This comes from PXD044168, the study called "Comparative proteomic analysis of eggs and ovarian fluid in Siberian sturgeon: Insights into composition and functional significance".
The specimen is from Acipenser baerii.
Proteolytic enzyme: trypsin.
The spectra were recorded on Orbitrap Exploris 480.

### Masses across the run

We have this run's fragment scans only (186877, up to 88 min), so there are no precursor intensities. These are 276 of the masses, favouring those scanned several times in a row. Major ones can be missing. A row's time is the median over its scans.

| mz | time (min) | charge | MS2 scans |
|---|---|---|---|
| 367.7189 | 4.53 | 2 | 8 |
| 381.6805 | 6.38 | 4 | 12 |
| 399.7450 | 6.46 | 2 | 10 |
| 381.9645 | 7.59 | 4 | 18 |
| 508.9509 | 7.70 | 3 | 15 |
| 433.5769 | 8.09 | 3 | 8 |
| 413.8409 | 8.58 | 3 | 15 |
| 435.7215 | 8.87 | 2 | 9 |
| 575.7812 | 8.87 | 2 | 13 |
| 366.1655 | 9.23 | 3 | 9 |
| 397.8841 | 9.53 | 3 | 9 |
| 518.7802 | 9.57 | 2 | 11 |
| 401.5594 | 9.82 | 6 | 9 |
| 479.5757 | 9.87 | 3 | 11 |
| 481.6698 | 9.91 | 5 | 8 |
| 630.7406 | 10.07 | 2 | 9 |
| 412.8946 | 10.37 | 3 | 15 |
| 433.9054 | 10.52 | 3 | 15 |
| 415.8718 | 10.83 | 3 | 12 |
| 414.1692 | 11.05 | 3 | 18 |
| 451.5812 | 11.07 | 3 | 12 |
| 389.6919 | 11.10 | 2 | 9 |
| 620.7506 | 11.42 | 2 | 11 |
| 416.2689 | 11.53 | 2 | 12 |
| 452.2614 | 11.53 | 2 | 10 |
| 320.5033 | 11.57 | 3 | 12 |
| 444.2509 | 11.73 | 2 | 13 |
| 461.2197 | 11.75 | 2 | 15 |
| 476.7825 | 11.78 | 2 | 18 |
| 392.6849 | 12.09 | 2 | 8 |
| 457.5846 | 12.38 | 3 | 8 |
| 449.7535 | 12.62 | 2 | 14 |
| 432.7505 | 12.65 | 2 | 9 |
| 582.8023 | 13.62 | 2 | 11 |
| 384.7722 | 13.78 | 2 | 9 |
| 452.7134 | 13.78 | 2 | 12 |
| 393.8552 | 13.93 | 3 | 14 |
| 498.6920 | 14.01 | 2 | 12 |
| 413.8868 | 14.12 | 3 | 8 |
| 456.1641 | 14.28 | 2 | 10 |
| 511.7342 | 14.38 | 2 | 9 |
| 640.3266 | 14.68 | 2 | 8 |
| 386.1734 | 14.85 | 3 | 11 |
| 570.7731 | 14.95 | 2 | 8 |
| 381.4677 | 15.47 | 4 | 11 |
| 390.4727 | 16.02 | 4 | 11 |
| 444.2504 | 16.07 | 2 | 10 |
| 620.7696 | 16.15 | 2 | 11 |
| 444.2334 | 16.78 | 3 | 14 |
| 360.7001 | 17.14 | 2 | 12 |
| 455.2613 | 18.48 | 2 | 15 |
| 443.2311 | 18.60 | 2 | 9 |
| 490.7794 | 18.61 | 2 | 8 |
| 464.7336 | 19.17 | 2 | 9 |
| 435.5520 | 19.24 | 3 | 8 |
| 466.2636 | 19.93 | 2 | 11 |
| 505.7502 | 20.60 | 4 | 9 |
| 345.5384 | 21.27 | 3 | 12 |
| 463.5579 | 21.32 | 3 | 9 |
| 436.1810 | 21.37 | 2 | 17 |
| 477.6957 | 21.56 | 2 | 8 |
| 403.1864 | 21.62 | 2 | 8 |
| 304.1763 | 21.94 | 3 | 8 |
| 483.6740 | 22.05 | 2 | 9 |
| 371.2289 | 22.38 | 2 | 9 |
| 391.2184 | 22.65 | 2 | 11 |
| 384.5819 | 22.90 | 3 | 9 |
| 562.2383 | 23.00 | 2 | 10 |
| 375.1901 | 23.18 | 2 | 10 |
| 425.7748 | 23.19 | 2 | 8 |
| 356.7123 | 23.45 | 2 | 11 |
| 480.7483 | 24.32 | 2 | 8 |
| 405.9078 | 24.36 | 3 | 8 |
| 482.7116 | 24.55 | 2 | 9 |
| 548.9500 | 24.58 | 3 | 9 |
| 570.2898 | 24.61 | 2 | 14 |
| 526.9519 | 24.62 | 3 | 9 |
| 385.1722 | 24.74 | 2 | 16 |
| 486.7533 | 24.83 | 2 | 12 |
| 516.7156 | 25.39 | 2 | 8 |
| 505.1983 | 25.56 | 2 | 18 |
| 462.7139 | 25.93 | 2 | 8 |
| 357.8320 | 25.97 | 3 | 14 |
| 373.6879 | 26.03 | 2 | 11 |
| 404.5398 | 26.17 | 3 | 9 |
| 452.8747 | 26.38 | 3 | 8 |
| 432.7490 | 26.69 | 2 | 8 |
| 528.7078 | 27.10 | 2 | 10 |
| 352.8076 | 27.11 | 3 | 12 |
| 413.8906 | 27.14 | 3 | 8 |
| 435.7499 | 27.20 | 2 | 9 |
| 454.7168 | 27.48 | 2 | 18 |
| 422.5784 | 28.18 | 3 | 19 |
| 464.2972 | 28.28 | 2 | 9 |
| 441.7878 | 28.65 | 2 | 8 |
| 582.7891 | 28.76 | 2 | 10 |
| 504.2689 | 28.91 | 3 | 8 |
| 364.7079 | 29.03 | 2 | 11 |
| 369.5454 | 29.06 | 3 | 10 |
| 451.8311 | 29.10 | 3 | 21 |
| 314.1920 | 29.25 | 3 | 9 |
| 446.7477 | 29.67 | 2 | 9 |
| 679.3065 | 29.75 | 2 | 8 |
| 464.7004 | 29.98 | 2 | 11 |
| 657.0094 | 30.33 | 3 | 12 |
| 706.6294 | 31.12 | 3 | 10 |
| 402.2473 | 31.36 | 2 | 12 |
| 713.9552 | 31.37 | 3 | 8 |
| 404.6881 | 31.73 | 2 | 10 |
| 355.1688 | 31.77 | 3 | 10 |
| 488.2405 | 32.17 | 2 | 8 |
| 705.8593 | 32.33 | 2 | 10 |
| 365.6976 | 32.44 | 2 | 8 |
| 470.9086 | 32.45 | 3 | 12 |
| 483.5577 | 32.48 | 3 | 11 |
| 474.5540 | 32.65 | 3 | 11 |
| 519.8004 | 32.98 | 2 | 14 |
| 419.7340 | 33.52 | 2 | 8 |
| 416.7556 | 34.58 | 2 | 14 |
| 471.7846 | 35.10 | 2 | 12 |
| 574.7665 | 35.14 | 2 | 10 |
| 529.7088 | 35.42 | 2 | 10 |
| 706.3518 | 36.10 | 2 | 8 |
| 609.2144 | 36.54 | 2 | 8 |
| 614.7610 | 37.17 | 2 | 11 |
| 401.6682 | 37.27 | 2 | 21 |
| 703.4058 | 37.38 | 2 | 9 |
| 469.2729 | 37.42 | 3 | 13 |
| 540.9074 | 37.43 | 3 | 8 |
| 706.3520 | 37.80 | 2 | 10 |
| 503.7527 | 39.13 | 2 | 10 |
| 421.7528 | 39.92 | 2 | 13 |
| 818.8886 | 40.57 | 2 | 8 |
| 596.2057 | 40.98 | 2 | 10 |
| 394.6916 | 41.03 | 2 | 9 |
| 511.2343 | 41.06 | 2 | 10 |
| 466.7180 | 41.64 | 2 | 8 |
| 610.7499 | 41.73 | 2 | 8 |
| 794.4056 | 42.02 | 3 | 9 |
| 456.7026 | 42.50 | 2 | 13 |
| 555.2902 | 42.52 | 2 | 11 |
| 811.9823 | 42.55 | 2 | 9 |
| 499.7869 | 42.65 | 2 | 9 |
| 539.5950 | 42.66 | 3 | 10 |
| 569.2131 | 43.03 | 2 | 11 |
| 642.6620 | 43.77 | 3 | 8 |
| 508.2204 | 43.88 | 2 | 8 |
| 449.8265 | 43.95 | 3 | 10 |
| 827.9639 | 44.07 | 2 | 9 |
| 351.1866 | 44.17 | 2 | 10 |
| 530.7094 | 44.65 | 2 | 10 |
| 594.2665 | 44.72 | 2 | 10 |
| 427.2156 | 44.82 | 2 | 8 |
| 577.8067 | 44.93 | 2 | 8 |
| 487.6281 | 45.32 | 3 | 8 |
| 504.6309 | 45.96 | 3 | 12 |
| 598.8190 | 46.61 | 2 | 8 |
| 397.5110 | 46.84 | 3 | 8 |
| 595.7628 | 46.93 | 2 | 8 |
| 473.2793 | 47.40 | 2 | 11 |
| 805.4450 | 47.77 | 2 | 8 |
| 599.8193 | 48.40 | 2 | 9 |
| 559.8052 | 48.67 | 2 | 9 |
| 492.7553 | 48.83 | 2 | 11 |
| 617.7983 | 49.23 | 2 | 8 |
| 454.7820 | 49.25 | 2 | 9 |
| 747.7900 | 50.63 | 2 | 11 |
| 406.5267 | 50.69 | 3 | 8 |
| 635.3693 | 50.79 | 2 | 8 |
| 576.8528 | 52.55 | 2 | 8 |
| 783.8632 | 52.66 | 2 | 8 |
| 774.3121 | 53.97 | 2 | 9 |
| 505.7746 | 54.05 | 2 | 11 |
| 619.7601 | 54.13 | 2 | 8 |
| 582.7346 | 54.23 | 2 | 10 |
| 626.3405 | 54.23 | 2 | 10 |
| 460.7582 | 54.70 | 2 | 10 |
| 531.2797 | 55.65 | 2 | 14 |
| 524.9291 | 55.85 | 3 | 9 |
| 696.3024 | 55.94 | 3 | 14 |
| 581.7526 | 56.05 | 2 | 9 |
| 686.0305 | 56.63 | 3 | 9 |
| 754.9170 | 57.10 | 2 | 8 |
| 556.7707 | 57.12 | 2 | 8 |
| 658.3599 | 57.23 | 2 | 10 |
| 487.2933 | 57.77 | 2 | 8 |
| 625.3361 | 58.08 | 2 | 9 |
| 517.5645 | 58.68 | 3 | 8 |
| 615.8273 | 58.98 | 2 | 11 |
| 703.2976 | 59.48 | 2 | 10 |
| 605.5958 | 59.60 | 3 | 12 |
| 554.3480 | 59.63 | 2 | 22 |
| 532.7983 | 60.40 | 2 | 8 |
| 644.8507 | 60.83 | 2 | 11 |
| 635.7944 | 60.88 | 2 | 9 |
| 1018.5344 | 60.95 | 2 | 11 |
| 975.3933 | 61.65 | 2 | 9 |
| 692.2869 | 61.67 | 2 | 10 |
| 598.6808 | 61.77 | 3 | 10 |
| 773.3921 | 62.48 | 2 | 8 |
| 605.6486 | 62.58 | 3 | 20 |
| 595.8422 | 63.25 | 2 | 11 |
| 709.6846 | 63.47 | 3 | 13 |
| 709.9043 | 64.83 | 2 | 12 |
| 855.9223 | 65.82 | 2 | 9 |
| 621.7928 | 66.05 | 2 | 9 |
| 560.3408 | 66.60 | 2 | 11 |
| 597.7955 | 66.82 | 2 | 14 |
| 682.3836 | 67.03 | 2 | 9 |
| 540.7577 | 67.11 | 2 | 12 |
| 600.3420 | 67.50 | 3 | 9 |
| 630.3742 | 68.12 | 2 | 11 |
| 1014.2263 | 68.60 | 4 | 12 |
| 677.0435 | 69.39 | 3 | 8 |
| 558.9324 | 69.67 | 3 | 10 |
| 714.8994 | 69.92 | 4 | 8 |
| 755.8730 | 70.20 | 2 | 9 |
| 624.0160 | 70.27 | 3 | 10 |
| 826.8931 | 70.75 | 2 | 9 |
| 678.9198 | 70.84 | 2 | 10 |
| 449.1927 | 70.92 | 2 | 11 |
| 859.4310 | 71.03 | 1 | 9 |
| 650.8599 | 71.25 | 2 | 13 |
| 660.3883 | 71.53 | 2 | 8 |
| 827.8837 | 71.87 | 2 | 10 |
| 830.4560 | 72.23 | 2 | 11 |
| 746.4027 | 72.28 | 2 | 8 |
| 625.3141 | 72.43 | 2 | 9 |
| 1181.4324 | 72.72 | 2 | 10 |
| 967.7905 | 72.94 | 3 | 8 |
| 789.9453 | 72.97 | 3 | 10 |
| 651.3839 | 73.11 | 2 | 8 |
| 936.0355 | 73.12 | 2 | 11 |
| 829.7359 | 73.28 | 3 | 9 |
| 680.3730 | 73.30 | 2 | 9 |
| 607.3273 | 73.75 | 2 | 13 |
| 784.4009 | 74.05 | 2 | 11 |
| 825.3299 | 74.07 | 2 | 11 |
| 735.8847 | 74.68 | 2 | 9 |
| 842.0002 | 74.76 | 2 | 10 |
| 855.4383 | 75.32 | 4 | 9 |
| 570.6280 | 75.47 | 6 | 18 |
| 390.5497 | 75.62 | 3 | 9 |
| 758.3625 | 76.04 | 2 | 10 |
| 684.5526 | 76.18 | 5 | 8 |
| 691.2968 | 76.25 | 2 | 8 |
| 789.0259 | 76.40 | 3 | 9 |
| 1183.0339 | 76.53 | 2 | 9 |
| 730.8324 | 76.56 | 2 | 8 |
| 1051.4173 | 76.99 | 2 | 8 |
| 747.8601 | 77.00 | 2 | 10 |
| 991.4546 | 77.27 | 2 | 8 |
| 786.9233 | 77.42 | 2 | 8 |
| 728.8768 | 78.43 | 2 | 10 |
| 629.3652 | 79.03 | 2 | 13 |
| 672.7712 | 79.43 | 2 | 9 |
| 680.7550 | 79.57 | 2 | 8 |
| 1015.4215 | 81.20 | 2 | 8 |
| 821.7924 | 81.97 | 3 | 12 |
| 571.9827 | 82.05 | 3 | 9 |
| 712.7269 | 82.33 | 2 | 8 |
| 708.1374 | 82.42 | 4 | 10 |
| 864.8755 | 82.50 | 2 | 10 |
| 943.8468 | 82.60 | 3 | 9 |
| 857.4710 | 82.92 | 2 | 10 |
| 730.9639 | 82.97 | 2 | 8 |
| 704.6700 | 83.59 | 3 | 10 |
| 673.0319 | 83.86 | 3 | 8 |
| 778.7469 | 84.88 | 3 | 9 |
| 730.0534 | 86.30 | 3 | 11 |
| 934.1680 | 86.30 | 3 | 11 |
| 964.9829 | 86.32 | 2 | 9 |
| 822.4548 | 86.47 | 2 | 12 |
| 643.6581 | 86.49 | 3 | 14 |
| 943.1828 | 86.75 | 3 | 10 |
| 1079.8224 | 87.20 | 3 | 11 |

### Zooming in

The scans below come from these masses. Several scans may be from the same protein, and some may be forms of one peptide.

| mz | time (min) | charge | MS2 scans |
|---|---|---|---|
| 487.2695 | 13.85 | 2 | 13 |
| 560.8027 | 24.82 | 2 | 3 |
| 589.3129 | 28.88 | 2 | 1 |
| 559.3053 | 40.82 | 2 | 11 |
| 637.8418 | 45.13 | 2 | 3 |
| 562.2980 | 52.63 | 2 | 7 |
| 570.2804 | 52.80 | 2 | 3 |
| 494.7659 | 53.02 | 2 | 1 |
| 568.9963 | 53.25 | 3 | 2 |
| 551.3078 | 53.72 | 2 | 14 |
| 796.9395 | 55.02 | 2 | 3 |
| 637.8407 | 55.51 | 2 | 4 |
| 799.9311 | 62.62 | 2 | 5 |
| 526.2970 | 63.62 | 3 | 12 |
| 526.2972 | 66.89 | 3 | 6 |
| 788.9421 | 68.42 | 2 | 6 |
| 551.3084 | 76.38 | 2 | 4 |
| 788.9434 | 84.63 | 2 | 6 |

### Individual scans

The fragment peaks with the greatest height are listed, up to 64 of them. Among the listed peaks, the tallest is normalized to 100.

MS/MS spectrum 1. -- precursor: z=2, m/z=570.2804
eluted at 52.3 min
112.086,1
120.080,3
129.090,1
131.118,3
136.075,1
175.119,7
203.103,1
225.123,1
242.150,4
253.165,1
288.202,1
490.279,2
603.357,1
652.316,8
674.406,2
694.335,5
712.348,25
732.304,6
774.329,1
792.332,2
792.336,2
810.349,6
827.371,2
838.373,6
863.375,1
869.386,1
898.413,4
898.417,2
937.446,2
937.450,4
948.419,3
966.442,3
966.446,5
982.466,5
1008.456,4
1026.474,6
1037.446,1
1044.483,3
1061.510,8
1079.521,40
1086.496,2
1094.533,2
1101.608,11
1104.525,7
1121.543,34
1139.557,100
Rank 1: IQADALMALR with a calcium ion in place of two protons (+37.947 Da); the site is not settled
Certainty: low, 40%
Could also be: none of these (low, 60%)
Fragment assignments:
- imm(R-NH3), 112.09
- y(1), 175.12
- b(2)-NH3, 225.12
- b(2), 242.15
- y(2), 288.20
- y(4), 490.28
- y(5), 603.36
- y(6), 674.41
- y(7)-NH3, 810.35
- y(7), 827.37
- y(8), 898.41
- b(9)-NH3, 948.42
- y(9)-H2O, 1008.46
- y(9), 1026.47
- parent, 1139.56

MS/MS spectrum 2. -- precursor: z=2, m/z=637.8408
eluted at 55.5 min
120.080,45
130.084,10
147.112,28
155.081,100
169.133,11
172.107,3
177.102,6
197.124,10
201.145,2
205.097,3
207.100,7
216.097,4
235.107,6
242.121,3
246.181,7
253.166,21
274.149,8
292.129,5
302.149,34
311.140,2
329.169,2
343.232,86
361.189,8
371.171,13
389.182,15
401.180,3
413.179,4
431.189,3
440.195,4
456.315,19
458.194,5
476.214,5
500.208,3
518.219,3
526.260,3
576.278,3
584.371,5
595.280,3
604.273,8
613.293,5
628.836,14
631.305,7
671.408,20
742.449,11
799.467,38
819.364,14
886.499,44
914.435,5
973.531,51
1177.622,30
Rank 1: PGFSSGASQLPVK
Certainty: high, 99%
Fragment assignments:
- imm(F), 120.08
- y(1)-NH3, 130.08
- y(1), 147.11
- b(2), 155.08
- internal GF-CO, 177.10
- internal GF, 205.10
- internal SQ, 216.10
- internal FS, 235.11
- y(2), 246.18
- internal GFS, 292.13
- b(3), 302.15
- y(3), 343.23
- a(4), 361.19
- b(4)-H2O, 371.17
- b(4), 389.18
- y(4), 456.32
- b(5), 476.21
- a(7), 576.28
- y(5), 584.37
- b(7), 604.27
- parent-H2O++, 628.84
- y(6), 671.41
- y(7), 742.45
- y(8), 799.47
- b(9), 819.36
- y(9), 886.50
- b(10)-H2O, 914.44
- y(10), 973.53
- y(12), 1177.62

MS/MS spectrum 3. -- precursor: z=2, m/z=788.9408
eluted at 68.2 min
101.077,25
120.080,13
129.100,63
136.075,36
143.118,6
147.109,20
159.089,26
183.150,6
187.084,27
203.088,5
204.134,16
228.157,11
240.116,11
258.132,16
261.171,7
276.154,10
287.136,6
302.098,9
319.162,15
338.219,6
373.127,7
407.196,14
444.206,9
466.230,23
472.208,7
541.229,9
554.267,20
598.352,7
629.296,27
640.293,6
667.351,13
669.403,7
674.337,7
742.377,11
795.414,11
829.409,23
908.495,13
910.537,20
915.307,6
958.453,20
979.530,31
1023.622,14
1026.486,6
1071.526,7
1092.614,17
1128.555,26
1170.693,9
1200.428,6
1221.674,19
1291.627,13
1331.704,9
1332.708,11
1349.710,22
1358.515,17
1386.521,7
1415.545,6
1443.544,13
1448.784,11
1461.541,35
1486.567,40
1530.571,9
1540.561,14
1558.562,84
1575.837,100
Rank 1: KVQEIALQIFMEK
Certainty: high, 99%
Fragment assignments:
- imm(F), 120.08
- y(2), 276.15
- b(3)-H2O, 338.22
- y(3), 407.20
- y(4), 554.27
- b(5), 598.35
- y(5), 667.35
- b(6), 669.40
- y(6), 795.41
- y(7), 908.50
- b(8), 910.54
- y(8), 979.53
- b(9), 1023.62
- y(9), 1092.61
- b(10), 1170.69
- y(10), 1221.67
- y(11)-H2O, 1331.70
- y(11)-NH3, 1332.71
- y(11), 1349.71
- y(12), 1448.78
Apparently also in the isolation window: ADEGVSVSAQQYGLESLYFDGK/3 at m/z 788.37, with y(2) 204.13, y(3) 319.16, y(4) 466.23, b(5) 472.21, y(5) 629.30, y(6) 742.38, y(7) 829.41, y(8) 958.45, y(10) 1128.56, y(11) 1291.63

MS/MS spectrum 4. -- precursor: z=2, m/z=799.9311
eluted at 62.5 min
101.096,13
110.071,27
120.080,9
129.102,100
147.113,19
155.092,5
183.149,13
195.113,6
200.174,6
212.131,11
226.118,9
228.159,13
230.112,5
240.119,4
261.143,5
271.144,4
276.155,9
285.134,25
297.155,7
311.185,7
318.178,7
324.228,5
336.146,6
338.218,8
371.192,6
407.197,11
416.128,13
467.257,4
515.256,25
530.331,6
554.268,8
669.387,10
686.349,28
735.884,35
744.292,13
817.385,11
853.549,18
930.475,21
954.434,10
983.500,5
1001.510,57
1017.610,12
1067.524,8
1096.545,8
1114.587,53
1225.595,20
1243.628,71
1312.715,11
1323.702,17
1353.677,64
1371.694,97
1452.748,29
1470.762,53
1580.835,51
Rank 1: none found

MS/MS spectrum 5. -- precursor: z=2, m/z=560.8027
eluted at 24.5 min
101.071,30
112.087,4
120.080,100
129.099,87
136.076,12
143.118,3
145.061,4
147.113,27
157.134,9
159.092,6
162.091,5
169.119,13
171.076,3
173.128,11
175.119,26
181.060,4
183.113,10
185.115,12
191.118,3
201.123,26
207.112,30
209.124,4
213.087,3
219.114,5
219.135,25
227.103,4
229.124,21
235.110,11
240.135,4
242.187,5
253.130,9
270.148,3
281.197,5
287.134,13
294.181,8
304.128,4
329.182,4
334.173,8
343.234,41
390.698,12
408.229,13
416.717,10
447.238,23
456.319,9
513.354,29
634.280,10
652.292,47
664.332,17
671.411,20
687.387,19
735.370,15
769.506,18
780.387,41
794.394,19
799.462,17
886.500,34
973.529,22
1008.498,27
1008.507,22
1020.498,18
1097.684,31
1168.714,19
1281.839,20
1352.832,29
Against scan 2, the neutral mass is about 154.08 Da lighter. Recurring here: scan 2's y(1), y(3), y(4), y(6), y(8), y(9) and y(10). Shifted by that mass: that scan's b(4) to 235.11 (b(2) here).
Rank 1: FSSGASQLPVK
Certainty: high, 99%
Fragment assignments:
- imm(Q), 101.07
- imm(F), 120.08
- y(1), 147.11
- a(2), 207.11
- b(2), 235.11
- internal ASQ, 287.13
- b(3)-H2O, 304.13
- internal SQL, 329.18
- y(3), 343.23
- y(4), 456.32
- y(6), 671.41
- y(8), 799.46
- y(9), 886.50
- y(10), 973.53

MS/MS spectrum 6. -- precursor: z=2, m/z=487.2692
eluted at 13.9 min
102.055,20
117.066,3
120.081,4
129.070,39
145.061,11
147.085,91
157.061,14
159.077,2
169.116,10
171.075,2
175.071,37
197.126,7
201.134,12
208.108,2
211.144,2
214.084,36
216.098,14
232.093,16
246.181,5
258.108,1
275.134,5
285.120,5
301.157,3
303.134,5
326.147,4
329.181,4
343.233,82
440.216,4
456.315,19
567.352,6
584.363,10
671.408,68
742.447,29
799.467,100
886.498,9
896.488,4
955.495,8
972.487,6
Relative to scan 5, the neutral mass is about 147.07 Da lighter. The peaks in common include that scan's y(3), y(4), y(6), y(8) and y(9).
Rank 1: SSGASQLPVK
Certainty: high, 99%
Fragment assignments:
- internal SG-CO, 117.07
- internal SG, 145.06
- b(2)-H2O, 157.06
- internal AS, 159.08
- b(2), 175.07
- internal LP, 211.14
- b(3)-H2O, 214.08
- internal SQ, 216.10
- b(3), 232.09
- y(2), 246.18
- b(4)-H2O, 285.12
- internal SQL, 329.18
- y(3), 343.23
- y(4), 456.32
- y(5)-NH3, 567.35
- y(6), 671.41
- y(7), 742.45
- y(8), 799.47
- y(9), 886.50

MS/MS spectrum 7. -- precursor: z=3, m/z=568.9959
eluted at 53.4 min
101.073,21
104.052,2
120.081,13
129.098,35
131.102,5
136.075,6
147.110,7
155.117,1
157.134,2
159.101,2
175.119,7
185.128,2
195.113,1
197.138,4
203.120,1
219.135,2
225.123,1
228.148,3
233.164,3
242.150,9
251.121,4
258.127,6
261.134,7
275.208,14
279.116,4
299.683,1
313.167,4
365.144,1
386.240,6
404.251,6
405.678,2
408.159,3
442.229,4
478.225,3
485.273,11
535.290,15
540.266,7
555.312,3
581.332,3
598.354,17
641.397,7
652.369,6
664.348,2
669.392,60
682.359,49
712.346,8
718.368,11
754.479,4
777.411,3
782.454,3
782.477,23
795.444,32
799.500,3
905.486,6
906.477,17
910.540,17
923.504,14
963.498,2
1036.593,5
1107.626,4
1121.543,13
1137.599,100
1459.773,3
Relative to scan 3, the neutral mass is about 128.10 Da heavier. Recurring here: that scan's b(5), b(6) and b(8). Shifted by that mass: that scan's y(2) to 404.25 (y(3) here), y(3) to 535.29 (y(4) here), y(4) to 682.36 (y(5) here), y(5) to 795.44 (y(6) here), y(6) to 923.50 (y(7) here).
Rank 1: KVQEIALQIFMEKK
Certainty: high, 99%
Fragment assignments:
- imm(M), 104.05
- imm(F), 120.08
- internal IA-CO, 157.13
- internal IA, 185.13
- internal LQ, 242.15
- internal FM-CO, 251.12
- y(2), 275.21
- internal FM, 279.12
- b(5)++, 299.68
- y(3)-H2O, 386.24
- y(3), 404.25
- internal FME, 408.16
- internal QEIA, 442.23
- b(4), 485.27
- y(4), 535.29
- b(5)-NH3, 581.33
- b(5), 598.35
- a(6), 641.40
- b(6)-NH3, 652.37
- y(5)-H2O, 664.35
- b(6), 669.39
- y(5), 682.36
- a(7), 754.48
- b(7), 782.48
- y(6), 795.44
- y(7)-H2O, 905.49
- y(7)-NH3, 906.48
- b(8), 910.54
- y(7), 923.50
- y(8), 1036.59
- y(9), 1107.63

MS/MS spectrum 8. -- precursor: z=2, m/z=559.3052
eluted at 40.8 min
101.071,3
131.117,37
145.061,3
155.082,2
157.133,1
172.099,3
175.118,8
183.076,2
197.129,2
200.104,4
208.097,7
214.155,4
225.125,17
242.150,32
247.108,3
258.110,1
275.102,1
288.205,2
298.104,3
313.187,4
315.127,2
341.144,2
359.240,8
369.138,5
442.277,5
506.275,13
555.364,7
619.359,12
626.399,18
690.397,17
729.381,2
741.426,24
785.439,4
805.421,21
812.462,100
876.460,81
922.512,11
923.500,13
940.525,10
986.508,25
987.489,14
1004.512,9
Rank 1: IQADALM(ox)ALR
Certainty: high, 99%
Fragment assignments:
- imm(Q), 101.07
- y(1), 175.12
- internal QA, 200.10
- a(2), 214.16
- b(2)-NH3, 225.13
- b(2), 242.15
- internal ADA, 258.11
- y(2), 288.21
- b(3), 313.19
- internal QAD, 315.13
- y(3), 359.24
- y(4)-CH4SO, 442.28
- y(4), 506.28
- y(5)-CH4SO, 555.36
- y(5), 619.36
- y(6)-CH4SO, 626.40
- y(6), 690.40
- y(7)-CH4SO, 741.43
- y(7), 805.42
- y(8)-CH4SO, 812.46
- y(8), 876.46
- y(9)-CH4SO, 940.53
- y(9)-H2O, 986.51
- y(9)-NH3, 987.49
- y(9), 1004.51

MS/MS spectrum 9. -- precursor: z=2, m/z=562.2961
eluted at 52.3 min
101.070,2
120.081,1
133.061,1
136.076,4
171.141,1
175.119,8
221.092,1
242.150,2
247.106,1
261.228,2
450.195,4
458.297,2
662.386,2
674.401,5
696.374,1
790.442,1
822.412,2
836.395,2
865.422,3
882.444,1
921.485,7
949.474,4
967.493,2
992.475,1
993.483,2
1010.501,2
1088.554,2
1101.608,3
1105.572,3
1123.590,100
Compared with scan 8, the neutral mass is about 5.98 Da heavier. The peaks in common include scan 8's b(2) and y(1). Shifted by that mass: scan 8's y(8) to 882.44, y(9) to 1010.50.
Rank 1: IQADALMALR and a sodium ion in place of a proton (+21.982 Da), position not fixed by the fragments
Certainty: fairly high, 90%
Fragment assignments:
- imm(Q), 101.07
- y(1), 175.12
- b(2), 242.15
- b(4), 450.20
- y(6), 674.40
- b(8), 836.40
- y(8)-NH3, 865.42
- y(8), 882.44
- a(9), 921.49
- b(9), 949.47
- y(9)-NH3, 993.48
- y(9), 1010.50
- parent, 1123.59

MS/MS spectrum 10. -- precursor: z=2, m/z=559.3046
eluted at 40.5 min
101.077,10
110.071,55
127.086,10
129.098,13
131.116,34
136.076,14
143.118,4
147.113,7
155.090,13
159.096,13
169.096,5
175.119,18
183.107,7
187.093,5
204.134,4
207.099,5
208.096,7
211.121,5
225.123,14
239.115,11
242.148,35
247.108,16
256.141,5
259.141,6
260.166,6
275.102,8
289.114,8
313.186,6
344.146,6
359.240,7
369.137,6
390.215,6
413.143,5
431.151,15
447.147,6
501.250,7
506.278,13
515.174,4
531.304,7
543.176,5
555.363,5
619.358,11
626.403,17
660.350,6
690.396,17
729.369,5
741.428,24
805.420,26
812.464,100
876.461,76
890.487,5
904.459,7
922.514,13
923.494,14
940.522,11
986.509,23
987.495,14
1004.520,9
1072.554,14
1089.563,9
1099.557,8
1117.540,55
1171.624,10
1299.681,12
The same precursor as scan 8 and at about the same time. Recurring here: scan 8's y(1), y(3), y(4), y(5), y(6), y(7), y(8) and y(9).
Rank 1: IQADALM(ox)ALR
Certainty: high, 99%
Fragment assignments:
- y(1), 175.12
- b(2)-NH3, 225.12
- b(2), 242.15
- b(3), 313.19
- y(3), 359.24
- y(4), 506.28
- y(5)-CH4SO, 555.36
- y(5), 619.36
- y(6), 690.40
- y(7)-CH4SO, 741.43
- y(7), 805.42
- y(8)-CH4SO, 812.46
- y(8), 876.46
- y(9)-CH4SO, 940.52
- y(9)-H2O, 986.51
- y(9)-NH3, 987.50
- y(9), 1004.52

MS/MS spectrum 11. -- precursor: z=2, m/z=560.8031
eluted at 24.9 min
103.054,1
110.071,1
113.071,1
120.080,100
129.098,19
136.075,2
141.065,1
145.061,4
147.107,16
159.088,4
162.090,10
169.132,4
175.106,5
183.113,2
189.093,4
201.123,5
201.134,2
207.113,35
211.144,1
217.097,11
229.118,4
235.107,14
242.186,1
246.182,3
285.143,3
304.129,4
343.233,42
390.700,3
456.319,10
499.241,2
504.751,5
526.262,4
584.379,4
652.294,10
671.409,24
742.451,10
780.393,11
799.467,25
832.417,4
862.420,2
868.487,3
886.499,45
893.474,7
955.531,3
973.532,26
Same precursor as scan 5 and at about the same time. The peaks in common include scan 5's b(2), y(3), y(4), y(6), y(8), y(9) and y(10).
Rank 1: FSSGASQLPVK
Certainty: high, 99%
Fragment assignments:
- imm(F), 120.08
- internal SG, 145.06
- a(2), 207.11
- internal LP, 211.14
- b(2)-H2O, 217.10
- b(2), 235.11
- y(2), 246.18
- b(3)-H2O, 304.13
- y(3), 343.23
- y(4), 456.32
- y(5), 584.38
- y(6), 671.41
- y(7), 742.45
- y(8), 799.47
- y(9)-H2O, 868.49
- y(9), 886.50
- y(10)-H2O, 955.53
- y(10), 973.53

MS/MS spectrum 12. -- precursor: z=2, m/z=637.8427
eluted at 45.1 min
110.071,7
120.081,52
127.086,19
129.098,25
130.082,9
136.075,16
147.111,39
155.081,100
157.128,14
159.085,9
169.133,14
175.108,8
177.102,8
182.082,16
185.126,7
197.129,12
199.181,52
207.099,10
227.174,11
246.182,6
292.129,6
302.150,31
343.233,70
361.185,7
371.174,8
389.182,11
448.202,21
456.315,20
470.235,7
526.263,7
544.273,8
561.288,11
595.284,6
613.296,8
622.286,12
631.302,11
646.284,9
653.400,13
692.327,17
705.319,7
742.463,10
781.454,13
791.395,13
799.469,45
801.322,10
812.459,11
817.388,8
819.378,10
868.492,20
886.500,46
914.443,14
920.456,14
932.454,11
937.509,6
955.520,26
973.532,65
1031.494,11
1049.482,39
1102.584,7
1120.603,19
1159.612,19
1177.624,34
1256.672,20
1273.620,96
The same precursor as scan 2, but 10 min earlier. The peaks in common include scan 2's y(1), y(2), y(3), y(4), y(8), y(9), y(10) and y(12).
Rank 1: PGFSSGASQLPVK
Certainty: high, 99%
Fragment assignments:
- imm(F), 120.08
- a(2), 127.09
- y(1), 147.11
- b(2), 155.08
- internal PV-CO, 169.13
- internal PV, 197.13
- y(2), 246.18
- internal GFS, 292.13
- b(3), 302.15
- y(3), 343.23
- a(4), 361.19
- b(4)-H2O, 371.17
- b(4), 389.18
- y(4), 456.32
- y(6)-H2O, 653.40
- y(8)-H2O, 781.45
- y(8), 799.47
- y(9)-H2O, 868.49
- y(9), 886.50
- b(10)-H2O, 914.44
- b(10), 932.45
- y(10)-H2O, 955.52
- y(10), 973.53
- y(11)-H2O, 1102.58
- y(11), 1120.60
- y(12)-H2O, 1159.61
- y(12), 1177.62

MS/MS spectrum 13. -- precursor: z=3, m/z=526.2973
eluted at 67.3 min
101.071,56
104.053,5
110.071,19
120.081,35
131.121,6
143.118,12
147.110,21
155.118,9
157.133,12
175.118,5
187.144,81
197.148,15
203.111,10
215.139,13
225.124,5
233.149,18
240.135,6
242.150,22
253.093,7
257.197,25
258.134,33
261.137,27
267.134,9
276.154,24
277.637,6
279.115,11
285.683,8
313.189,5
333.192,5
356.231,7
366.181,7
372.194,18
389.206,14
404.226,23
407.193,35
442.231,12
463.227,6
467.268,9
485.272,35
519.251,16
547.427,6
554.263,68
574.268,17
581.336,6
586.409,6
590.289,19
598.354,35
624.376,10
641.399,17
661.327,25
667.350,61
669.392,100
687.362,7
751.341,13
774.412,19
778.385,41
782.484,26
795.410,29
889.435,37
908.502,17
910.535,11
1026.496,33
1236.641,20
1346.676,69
Same neutral mass as scan 3, at another charge. Shared peaks include scan 3's b(6), b(8), y(2), y(3), y(4), y(5), y(6) and y(7).
Rank 1: KVQEIALQIFMEK
Certainty: high, 99%
Fragment assignments:
- imm(Q), 101.07
- imm(M), 104.05
- imm(F), 120.08
- y(1), 147.11
- internal LQ, 242.15
- y(2), 276.15
- y(4)++, 277.64
- internal FM, 279.12
- internal ALQ, 313.19
- b(3), 356.23
- y(6)-H2O++, 389.21
- y(3), 407.19
- internal QEIA, 442.23
- b(4)-H2O, 467.27
- b(4), 485.27
- y(4), 554.26
- b(5)-NH3, 581.34
- b(5), 598.35
- a(6), 641.40
- y(5), 667.35
- b(6), 669.39
- y(6)-NH3, 778.39
- b(7), 782.48
- y(6), 795.41
- y(7), 908.50
- b(8), 910.54
Apparently also in the isolation window: TLQPLHDLAADAASR/3 at m/z 526.95, with y(1) 175.12, b(2) 215.14, y(4) 404.23, y(5) 519.25, y(6) 590.29, y(7) 661.33, y(8) 774.41, y(9) 889.44, y(10) 1026.50

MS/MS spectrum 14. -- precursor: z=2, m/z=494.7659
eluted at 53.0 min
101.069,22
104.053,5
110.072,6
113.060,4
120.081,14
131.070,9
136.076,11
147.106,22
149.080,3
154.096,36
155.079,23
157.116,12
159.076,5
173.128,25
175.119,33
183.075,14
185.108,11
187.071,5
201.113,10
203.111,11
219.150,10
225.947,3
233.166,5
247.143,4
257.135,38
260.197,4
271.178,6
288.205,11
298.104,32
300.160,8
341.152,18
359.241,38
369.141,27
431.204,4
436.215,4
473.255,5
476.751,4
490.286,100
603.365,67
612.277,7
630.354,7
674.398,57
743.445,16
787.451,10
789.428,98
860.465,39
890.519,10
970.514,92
Relative to scan 10, this peptide measures about 129.08 Da lighter. Recurring here: that scan's y(1) and y(3). Moved by the same mass: that scan's y(5) to 490.29 (y(4) here).
Rank 1: QADALMALR
Certainty: high, 99%
Fragment assignments:
- imm(M), 104.05
- internal AD-CO, 159.08
- y(1), 175.12
- b(2)-NH3, 183.08
- internal AD, 187.07
- y(2)-NH3, 271.18
- y(2), 288.21
- b(3)-NH3, 298.10
- y(3), 359.24
- b(4)-NH3, 369.14
- y(4)-NH3, 473.26
- y(4), 490.29
- y(5), 603.37
- b(6)-H2O, 612.28
- y(6), 674.40
- y(7), 789.43
- y(8), 860.47

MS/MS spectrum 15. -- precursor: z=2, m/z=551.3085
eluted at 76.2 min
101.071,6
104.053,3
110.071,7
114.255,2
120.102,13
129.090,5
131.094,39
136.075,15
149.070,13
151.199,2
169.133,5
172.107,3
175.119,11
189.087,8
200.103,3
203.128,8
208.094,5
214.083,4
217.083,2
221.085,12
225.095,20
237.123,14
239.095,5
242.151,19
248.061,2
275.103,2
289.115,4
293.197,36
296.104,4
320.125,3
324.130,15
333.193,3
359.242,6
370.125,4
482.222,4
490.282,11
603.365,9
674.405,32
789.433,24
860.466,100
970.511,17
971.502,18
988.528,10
Relative to scan 10, the neutral mass is about 15.99 Da lighter. Shared peaks include scan 10's b(2), y(1) and y(3). Shifted by that mass: that scan's y(4) to 490.28, y(5) to 603.37, y(6) to 674.41, y(7) to 789.43, y(8) to 860.47.
Rank 1: IQADALMALR
Certainty: high, 99%
Fragment assignments:
- imm(Q), 101.07
- imm(M), 104.05
- internal QA-CO, 172.11
- y(1), 175.12
- internal QA, 200.10
- b(2), 242.15
- y(3), 359.24
- b(5)-NH3, 482.22
- y(4), 490.28
- y(5), 603.37
- y(6), 674.41
- y(7), 789.43
- y(8), 860.47
- y(9)-H2O, 970.51
- y(9)-NH3, 971.50
- y(9), 988.53

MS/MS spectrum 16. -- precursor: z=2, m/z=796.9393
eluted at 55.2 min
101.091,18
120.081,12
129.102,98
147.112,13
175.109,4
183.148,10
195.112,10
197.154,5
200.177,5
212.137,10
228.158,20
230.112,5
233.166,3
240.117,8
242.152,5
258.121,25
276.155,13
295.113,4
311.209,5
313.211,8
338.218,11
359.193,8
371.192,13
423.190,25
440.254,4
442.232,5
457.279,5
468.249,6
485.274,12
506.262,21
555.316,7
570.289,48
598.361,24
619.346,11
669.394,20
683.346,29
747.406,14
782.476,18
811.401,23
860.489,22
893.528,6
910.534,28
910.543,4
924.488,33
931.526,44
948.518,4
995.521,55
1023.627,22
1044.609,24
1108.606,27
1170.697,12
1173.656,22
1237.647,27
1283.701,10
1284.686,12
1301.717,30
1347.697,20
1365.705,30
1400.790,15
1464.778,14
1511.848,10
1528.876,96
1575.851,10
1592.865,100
Against scan 13, this peptide measures about 15.99 Da heavier. The peaks in common include that scan's b(4), b(5), b(6), b(7), b(8), y(1) and y(2). Moved by the same mass: scan 13's y(3) to 423.19, y(5) to 683.35, y(6) to 811.40, y(7) to 924.49.
Rank 1: KVQEIALQIFM(ox)EK
Certainty: high, 99%
Fragment assignments:
- imm(F), 120.08
- y(1)-H2O, 129.10
- y(1), 147.11
- a(2), 200.18
- y(2), 276.16
- b(3)-H2O, 338.22
- y(3)-CH4SO, 359.19
- internal QEI, 371.19
- y(3), 423.19
- internal QEIA, 442.23
- a(4), 457.28
- b(4)-NH3, 468.25
- b(4), 485.27
- y(4)-CH4SO, 506.26
- b(5), 598.36
- y(5)-CH4SO, 619.35
- b(6), 669.39
- y(5), 683.35
- y(6)-CH4SO, 747.41
- b(7), 782.48
- y(6), 811.40
- y(7)-CH4SO, 860.49
- b(8), 910.53
- y(7), 924.49
- y(8)-CH4SO, 931.53
- y(8), 995.52
- b(9), 1023.63
- y(9)-CH4SO, 1044.61
- y(9), 1108.61
- b(10), 1170.70
- y(10)-CH4SO, 1173.66
- y(10), 1237.65
- y(11)-CH4SO, 1301.72
- y(11)-H2O, 1347.70
- y(11), 1365.71
- y(12), 1464.78
- parent, 1592.87

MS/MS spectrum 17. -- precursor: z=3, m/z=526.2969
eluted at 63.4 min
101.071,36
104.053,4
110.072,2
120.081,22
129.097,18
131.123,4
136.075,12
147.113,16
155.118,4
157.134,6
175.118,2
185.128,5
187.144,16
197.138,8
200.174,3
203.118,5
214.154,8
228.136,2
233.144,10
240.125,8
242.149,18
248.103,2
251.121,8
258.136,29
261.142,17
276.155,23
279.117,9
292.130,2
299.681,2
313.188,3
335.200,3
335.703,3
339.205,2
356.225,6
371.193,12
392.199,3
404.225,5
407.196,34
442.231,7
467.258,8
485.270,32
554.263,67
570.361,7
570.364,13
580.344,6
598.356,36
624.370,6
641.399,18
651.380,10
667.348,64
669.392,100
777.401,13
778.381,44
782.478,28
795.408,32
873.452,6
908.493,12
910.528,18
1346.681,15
The same precursor as scan 13, but 4 min earlier. Shared peaks include that scan's b(8), y(1), y(2), y(3), y(4), y(5), y(6) and y(7).
Rank 1: KVQEIALQIFMEK
Certainty: high, 99%
Fragment assignments:
- imm(Q), 101.07
- imm(M), 104.05
- imm(F), 120.08
- y(1), 147.11
- internal IA-CO, 157.13
- internal IA, 185.13
- a(2), 200.17
- internal LQ-CO, 214.15
- internal VQ, 228.14
- internal LQ, 242.15
- internal FM-CO, 251.12
- y(2), 276.16
- internal FM, 279.12
- b(5)++, 299.68
- internal ALQ, 313.19
- b(6)++, 335.20
- b(3)-NH3, 339.21
- internal QEI, 371.19
- internal IFM, 392.20
- y(3), 407.20
- internal QEIA, 442.23
- b(4)-H2O, 467.26
- b(4), 485.27
- y(4), 554.26
- a(5), 570.36
- b(5)-H2O, 580.34
- b(5), 598.36
- a(6), 641.40
- y(5), 667.35
- b(6), 669.39
- y(6)-H2O, 777.40
- y(6)-NH3, 778.38
- b(7), 782.48
- y(6), 795.41
- y(7), 908.49
- b(8), 910.53

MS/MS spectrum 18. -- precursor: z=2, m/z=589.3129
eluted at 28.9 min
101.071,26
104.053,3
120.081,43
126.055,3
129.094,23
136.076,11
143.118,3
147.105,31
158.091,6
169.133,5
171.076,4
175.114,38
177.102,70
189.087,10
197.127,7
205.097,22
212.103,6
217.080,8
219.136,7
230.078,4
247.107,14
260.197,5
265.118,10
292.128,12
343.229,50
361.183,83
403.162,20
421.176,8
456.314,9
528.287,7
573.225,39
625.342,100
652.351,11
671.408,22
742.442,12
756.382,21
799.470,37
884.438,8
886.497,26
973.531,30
Against scan 11, the neutral mass is about 57.02 Da heavier. The peaks in common include that scan's y(3), y(4), y(6), y(7), y(8), y(9) and y(10). Shifted by that mass: that scan's b(2) to 292.13 (b(3) here).
Rank 1: GFSSGASQLPVK
Certainty: high, 99%
Fragment assignments:
- imm(Q), 101.07
- imm(F), 120.08
- a(2), 177.10
- b(2), 205.10
- b(3), 292.13
- y(3), 343.23
- y(4), 456.31
- y(6), 671.41
- y(7), 742.44
- y(8), 799.47
- y(9), 886.50
- y(10), 973.53

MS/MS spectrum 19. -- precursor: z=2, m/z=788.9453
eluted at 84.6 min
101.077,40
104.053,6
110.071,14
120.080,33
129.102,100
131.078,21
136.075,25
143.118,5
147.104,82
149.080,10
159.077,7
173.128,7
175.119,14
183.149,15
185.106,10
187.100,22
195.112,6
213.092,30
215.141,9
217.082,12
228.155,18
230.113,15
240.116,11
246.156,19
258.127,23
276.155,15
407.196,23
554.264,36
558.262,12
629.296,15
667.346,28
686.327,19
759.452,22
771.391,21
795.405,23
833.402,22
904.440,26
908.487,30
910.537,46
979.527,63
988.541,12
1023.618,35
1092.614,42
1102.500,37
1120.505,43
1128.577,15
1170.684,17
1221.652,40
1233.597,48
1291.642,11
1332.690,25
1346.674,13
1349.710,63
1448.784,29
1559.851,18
The same neutral mass as scan 13, in a different charge state, but 17 min later. Shared peaks include that scan's b(8), y(2), y(3), y(4), y(5), y(6) and y(7).
Rank 1: KVQEIALQIFMEK
Certainty: high, 99%
Fragment assignments:
- imm(M), 104.05
- imm(F), 120.08
- y(1)-H2O, 129.10
- y(2), 276.16
- y(3), 407.20
- y(4), 554.26
- y(5), 667.35
- y(6), 795.41
- y(7), 908.49
- b(8), 910.54
- y(8), 979.53
- b(9), 1023.62
- y(9), 1092.61
- b(10), 1170.68
- y(10), 1221.65
- y(11)-NH3, 1332.69
- y(11), 1349.71
- y(12), 1448.78

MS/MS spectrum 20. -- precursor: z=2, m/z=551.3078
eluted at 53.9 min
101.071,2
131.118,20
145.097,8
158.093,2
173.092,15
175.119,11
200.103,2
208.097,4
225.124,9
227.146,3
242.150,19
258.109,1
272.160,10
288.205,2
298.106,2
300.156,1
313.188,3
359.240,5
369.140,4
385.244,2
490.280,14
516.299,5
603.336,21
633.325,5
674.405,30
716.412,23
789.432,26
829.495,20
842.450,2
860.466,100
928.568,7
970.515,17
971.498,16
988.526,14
Same precursor as scan 15, but 22 min earlier. Recurring here: that scan's b(2), y(1), y(3), y(4), y(6), y(7), y(8) and y(9).
Rank 1: IQADALMALR
Certainty: high, 99%
Fragment assignments:
- imm(Q), 101.07
- y(1)-NH3, 158.09
- y(1), 175.12
- internal QA, 200.10
- b(2)-NH3, 225.12
- b(2), 242.15
- internal ADA, 258.11
- y(2), 288.21
- internal DAL, 300.16
- b(3), 313.19
- y(3), 359.24
- y(4), 490.28
- y(6), 674.41
- y(7), 789.43
- y(8)-H2O, 842.45
- y(8), 860.47
- y(9)-H2O, 970.52
- y(9)-NH3, 971.50
- y(9), 988.53

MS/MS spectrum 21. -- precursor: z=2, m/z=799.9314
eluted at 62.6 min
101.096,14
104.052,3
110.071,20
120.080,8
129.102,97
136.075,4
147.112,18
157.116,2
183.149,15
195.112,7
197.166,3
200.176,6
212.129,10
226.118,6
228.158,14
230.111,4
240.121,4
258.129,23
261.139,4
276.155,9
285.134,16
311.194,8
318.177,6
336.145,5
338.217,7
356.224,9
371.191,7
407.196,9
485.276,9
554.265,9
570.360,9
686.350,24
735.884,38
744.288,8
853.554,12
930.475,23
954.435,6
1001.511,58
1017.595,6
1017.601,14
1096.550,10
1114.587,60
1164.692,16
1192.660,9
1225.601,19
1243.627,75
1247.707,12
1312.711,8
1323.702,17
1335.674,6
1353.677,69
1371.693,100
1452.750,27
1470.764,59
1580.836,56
Rank 1: unassigned

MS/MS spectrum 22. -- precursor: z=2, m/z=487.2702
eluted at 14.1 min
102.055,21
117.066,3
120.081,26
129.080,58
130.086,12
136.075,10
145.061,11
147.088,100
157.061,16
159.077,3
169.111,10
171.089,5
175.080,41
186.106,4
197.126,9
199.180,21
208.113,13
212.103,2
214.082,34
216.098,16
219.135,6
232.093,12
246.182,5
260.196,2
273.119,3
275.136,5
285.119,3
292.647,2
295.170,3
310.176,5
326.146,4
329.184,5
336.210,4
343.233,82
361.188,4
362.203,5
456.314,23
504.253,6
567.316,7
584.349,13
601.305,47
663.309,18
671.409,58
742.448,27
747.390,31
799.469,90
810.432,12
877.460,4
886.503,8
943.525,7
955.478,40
The same precursor as scan 6 and at about the same time. Recurring here: scan 6's b(3), y(2), y(3), y(4), y(6), y(7), y(8) and y(9).
Rank 1: SSGASQLPVK
Certainty: high, 99%
Fragment assignments:
- y(1)-NH3, 130.09
- b(2)-H2O, 157.06
- b(3)-H2O, 214.08
- internal SGA, 216.10
- b(3), 232.09
- y(2), 246.18
- b(4)-H2O, 285.12
- internal SQL, 329.18
- y(6)++, 336.21
- y(3), 343.23
- y(4), 456.31
- y(6), 671.41
- y(7), 742.45
- y(8), 799.47
- y(9), 886.50

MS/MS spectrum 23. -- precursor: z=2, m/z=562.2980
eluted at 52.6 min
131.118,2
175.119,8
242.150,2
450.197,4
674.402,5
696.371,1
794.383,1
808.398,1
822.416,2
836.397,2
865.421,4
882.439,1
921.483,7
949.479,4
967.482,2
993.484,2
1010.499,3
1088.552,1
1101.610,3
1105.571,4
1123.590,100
Same precursor as scan 9 and at about the same time. Shared peaks include that scan's b(2), b(4), b(8), b(9), y(1), y(6), y(8) and y(9).
Rank 1: IQADALMALR plus a sodium ion in place of a proton (+21.982 Da), site not determined
Certainty: fairly high, 90%
Fragment assignments:
- y(1), 175.12
- b(2), 242.15
- b(4), 450.20
- y(6), 674.40
- y(7)-NH3, 794.38
- a(8), 808.40
- b(8), 836.40
- y(8)-NH3, 865.42
- y(8), 882.44
- a(9), 921.48
- b(9), 949.48
- y(9)-NH3, 993.48
- y(9), 1010.50
- parent, 1123.59

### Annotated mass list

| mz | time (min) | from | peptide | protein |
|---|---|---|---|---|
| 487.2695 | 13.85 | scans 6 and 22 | SSGASQLPVK | Vitellogenin-like (A0AAD8G1Q3) |
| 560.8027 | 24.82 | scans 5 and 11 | FSSGASQLPVK | Vitellogenin-like (A0AAD8G1Q3) |
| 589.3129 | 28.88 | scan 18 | GFSSGASQLPVK | Vitellogenin-like (A0AAD8G1Q3) |
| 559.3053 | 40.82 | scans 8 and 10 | IQADALM(ox)ALR | Vitellogenin-like (A0AAD8G1Q3) |
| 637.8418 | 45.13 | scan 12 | PGFSSGASQLPVK | Vitellogenin-like (A0AAD8G1Q3) |
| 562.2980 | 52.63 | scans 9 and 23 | IQADALMALR and a sodium ion in place of a proton (+21.982 Da), position not fixed by the fragments | Vitellogenin-like (A0AAD8G1Q3) |
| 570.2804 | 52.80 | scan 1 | IQADALMALR, carrying a calcium ion in place of two protons (+37.947 Da) at an undetermined site (only a guess) | Vitellogenin-like (A0AAD8G1Q3), if the peptide is right |
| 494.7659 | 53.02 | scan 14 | QADALMALR | Vitellogenin-like (A0AAD8G1Q3) |
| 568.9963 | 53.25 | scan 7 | KVQEIALQIFMEKK | Vitellogenin-like (A0AAD8G1Q3) |
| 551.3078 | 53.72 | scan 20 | IQADALMALR | Vitellogenin-like (A0AAD8G1Q3) |
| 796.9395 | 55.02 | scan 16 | KVQEIALQIFM(ox)EK | Vitellogenin-like (A0AAD8G1Q3) |
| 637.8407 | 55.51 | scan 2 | PGFSSGASQLPVK | Vitellogenin-like (A0AAD8G1Q3) |
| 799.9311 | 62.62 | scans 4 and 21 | unknown | - |
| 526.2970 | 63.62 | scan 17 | KVQEIALQIFMEK | Vitellogenin-like (A0AAD8G1Q3) |
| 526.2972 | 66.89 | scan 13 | KVQEIALQIFMEK | Vitellogenin-like (A0AAD8G1Q3) |
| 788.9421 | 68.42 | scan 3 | KVQEIALQIFMEK | Vitellogenin-like (A0AAD8G1Q3) |
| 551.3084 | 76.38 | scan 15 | IQADALMALR | Vitellogenin-like (A0AAD8G1Q3) |
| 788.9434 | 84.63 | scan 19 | KVQEIALQIFMEK | Vitellogenin-like (A0AAD8G1Q3) |

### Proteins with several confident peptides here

- Scans 2, 3, 5, 6, 7, 8, 9, 10, 11, 12, 13, 14, 15, 16, 17, 18, 19, 20, 22 and 23: 8 peptides of Vitellogenin-like (AOXY_G13922, A0AAD8G1Q3, Acipenser oxyrinchus). These scans cover residues 501-523 and 532-545 of its 1749 residues. Scan 1 may belong here too.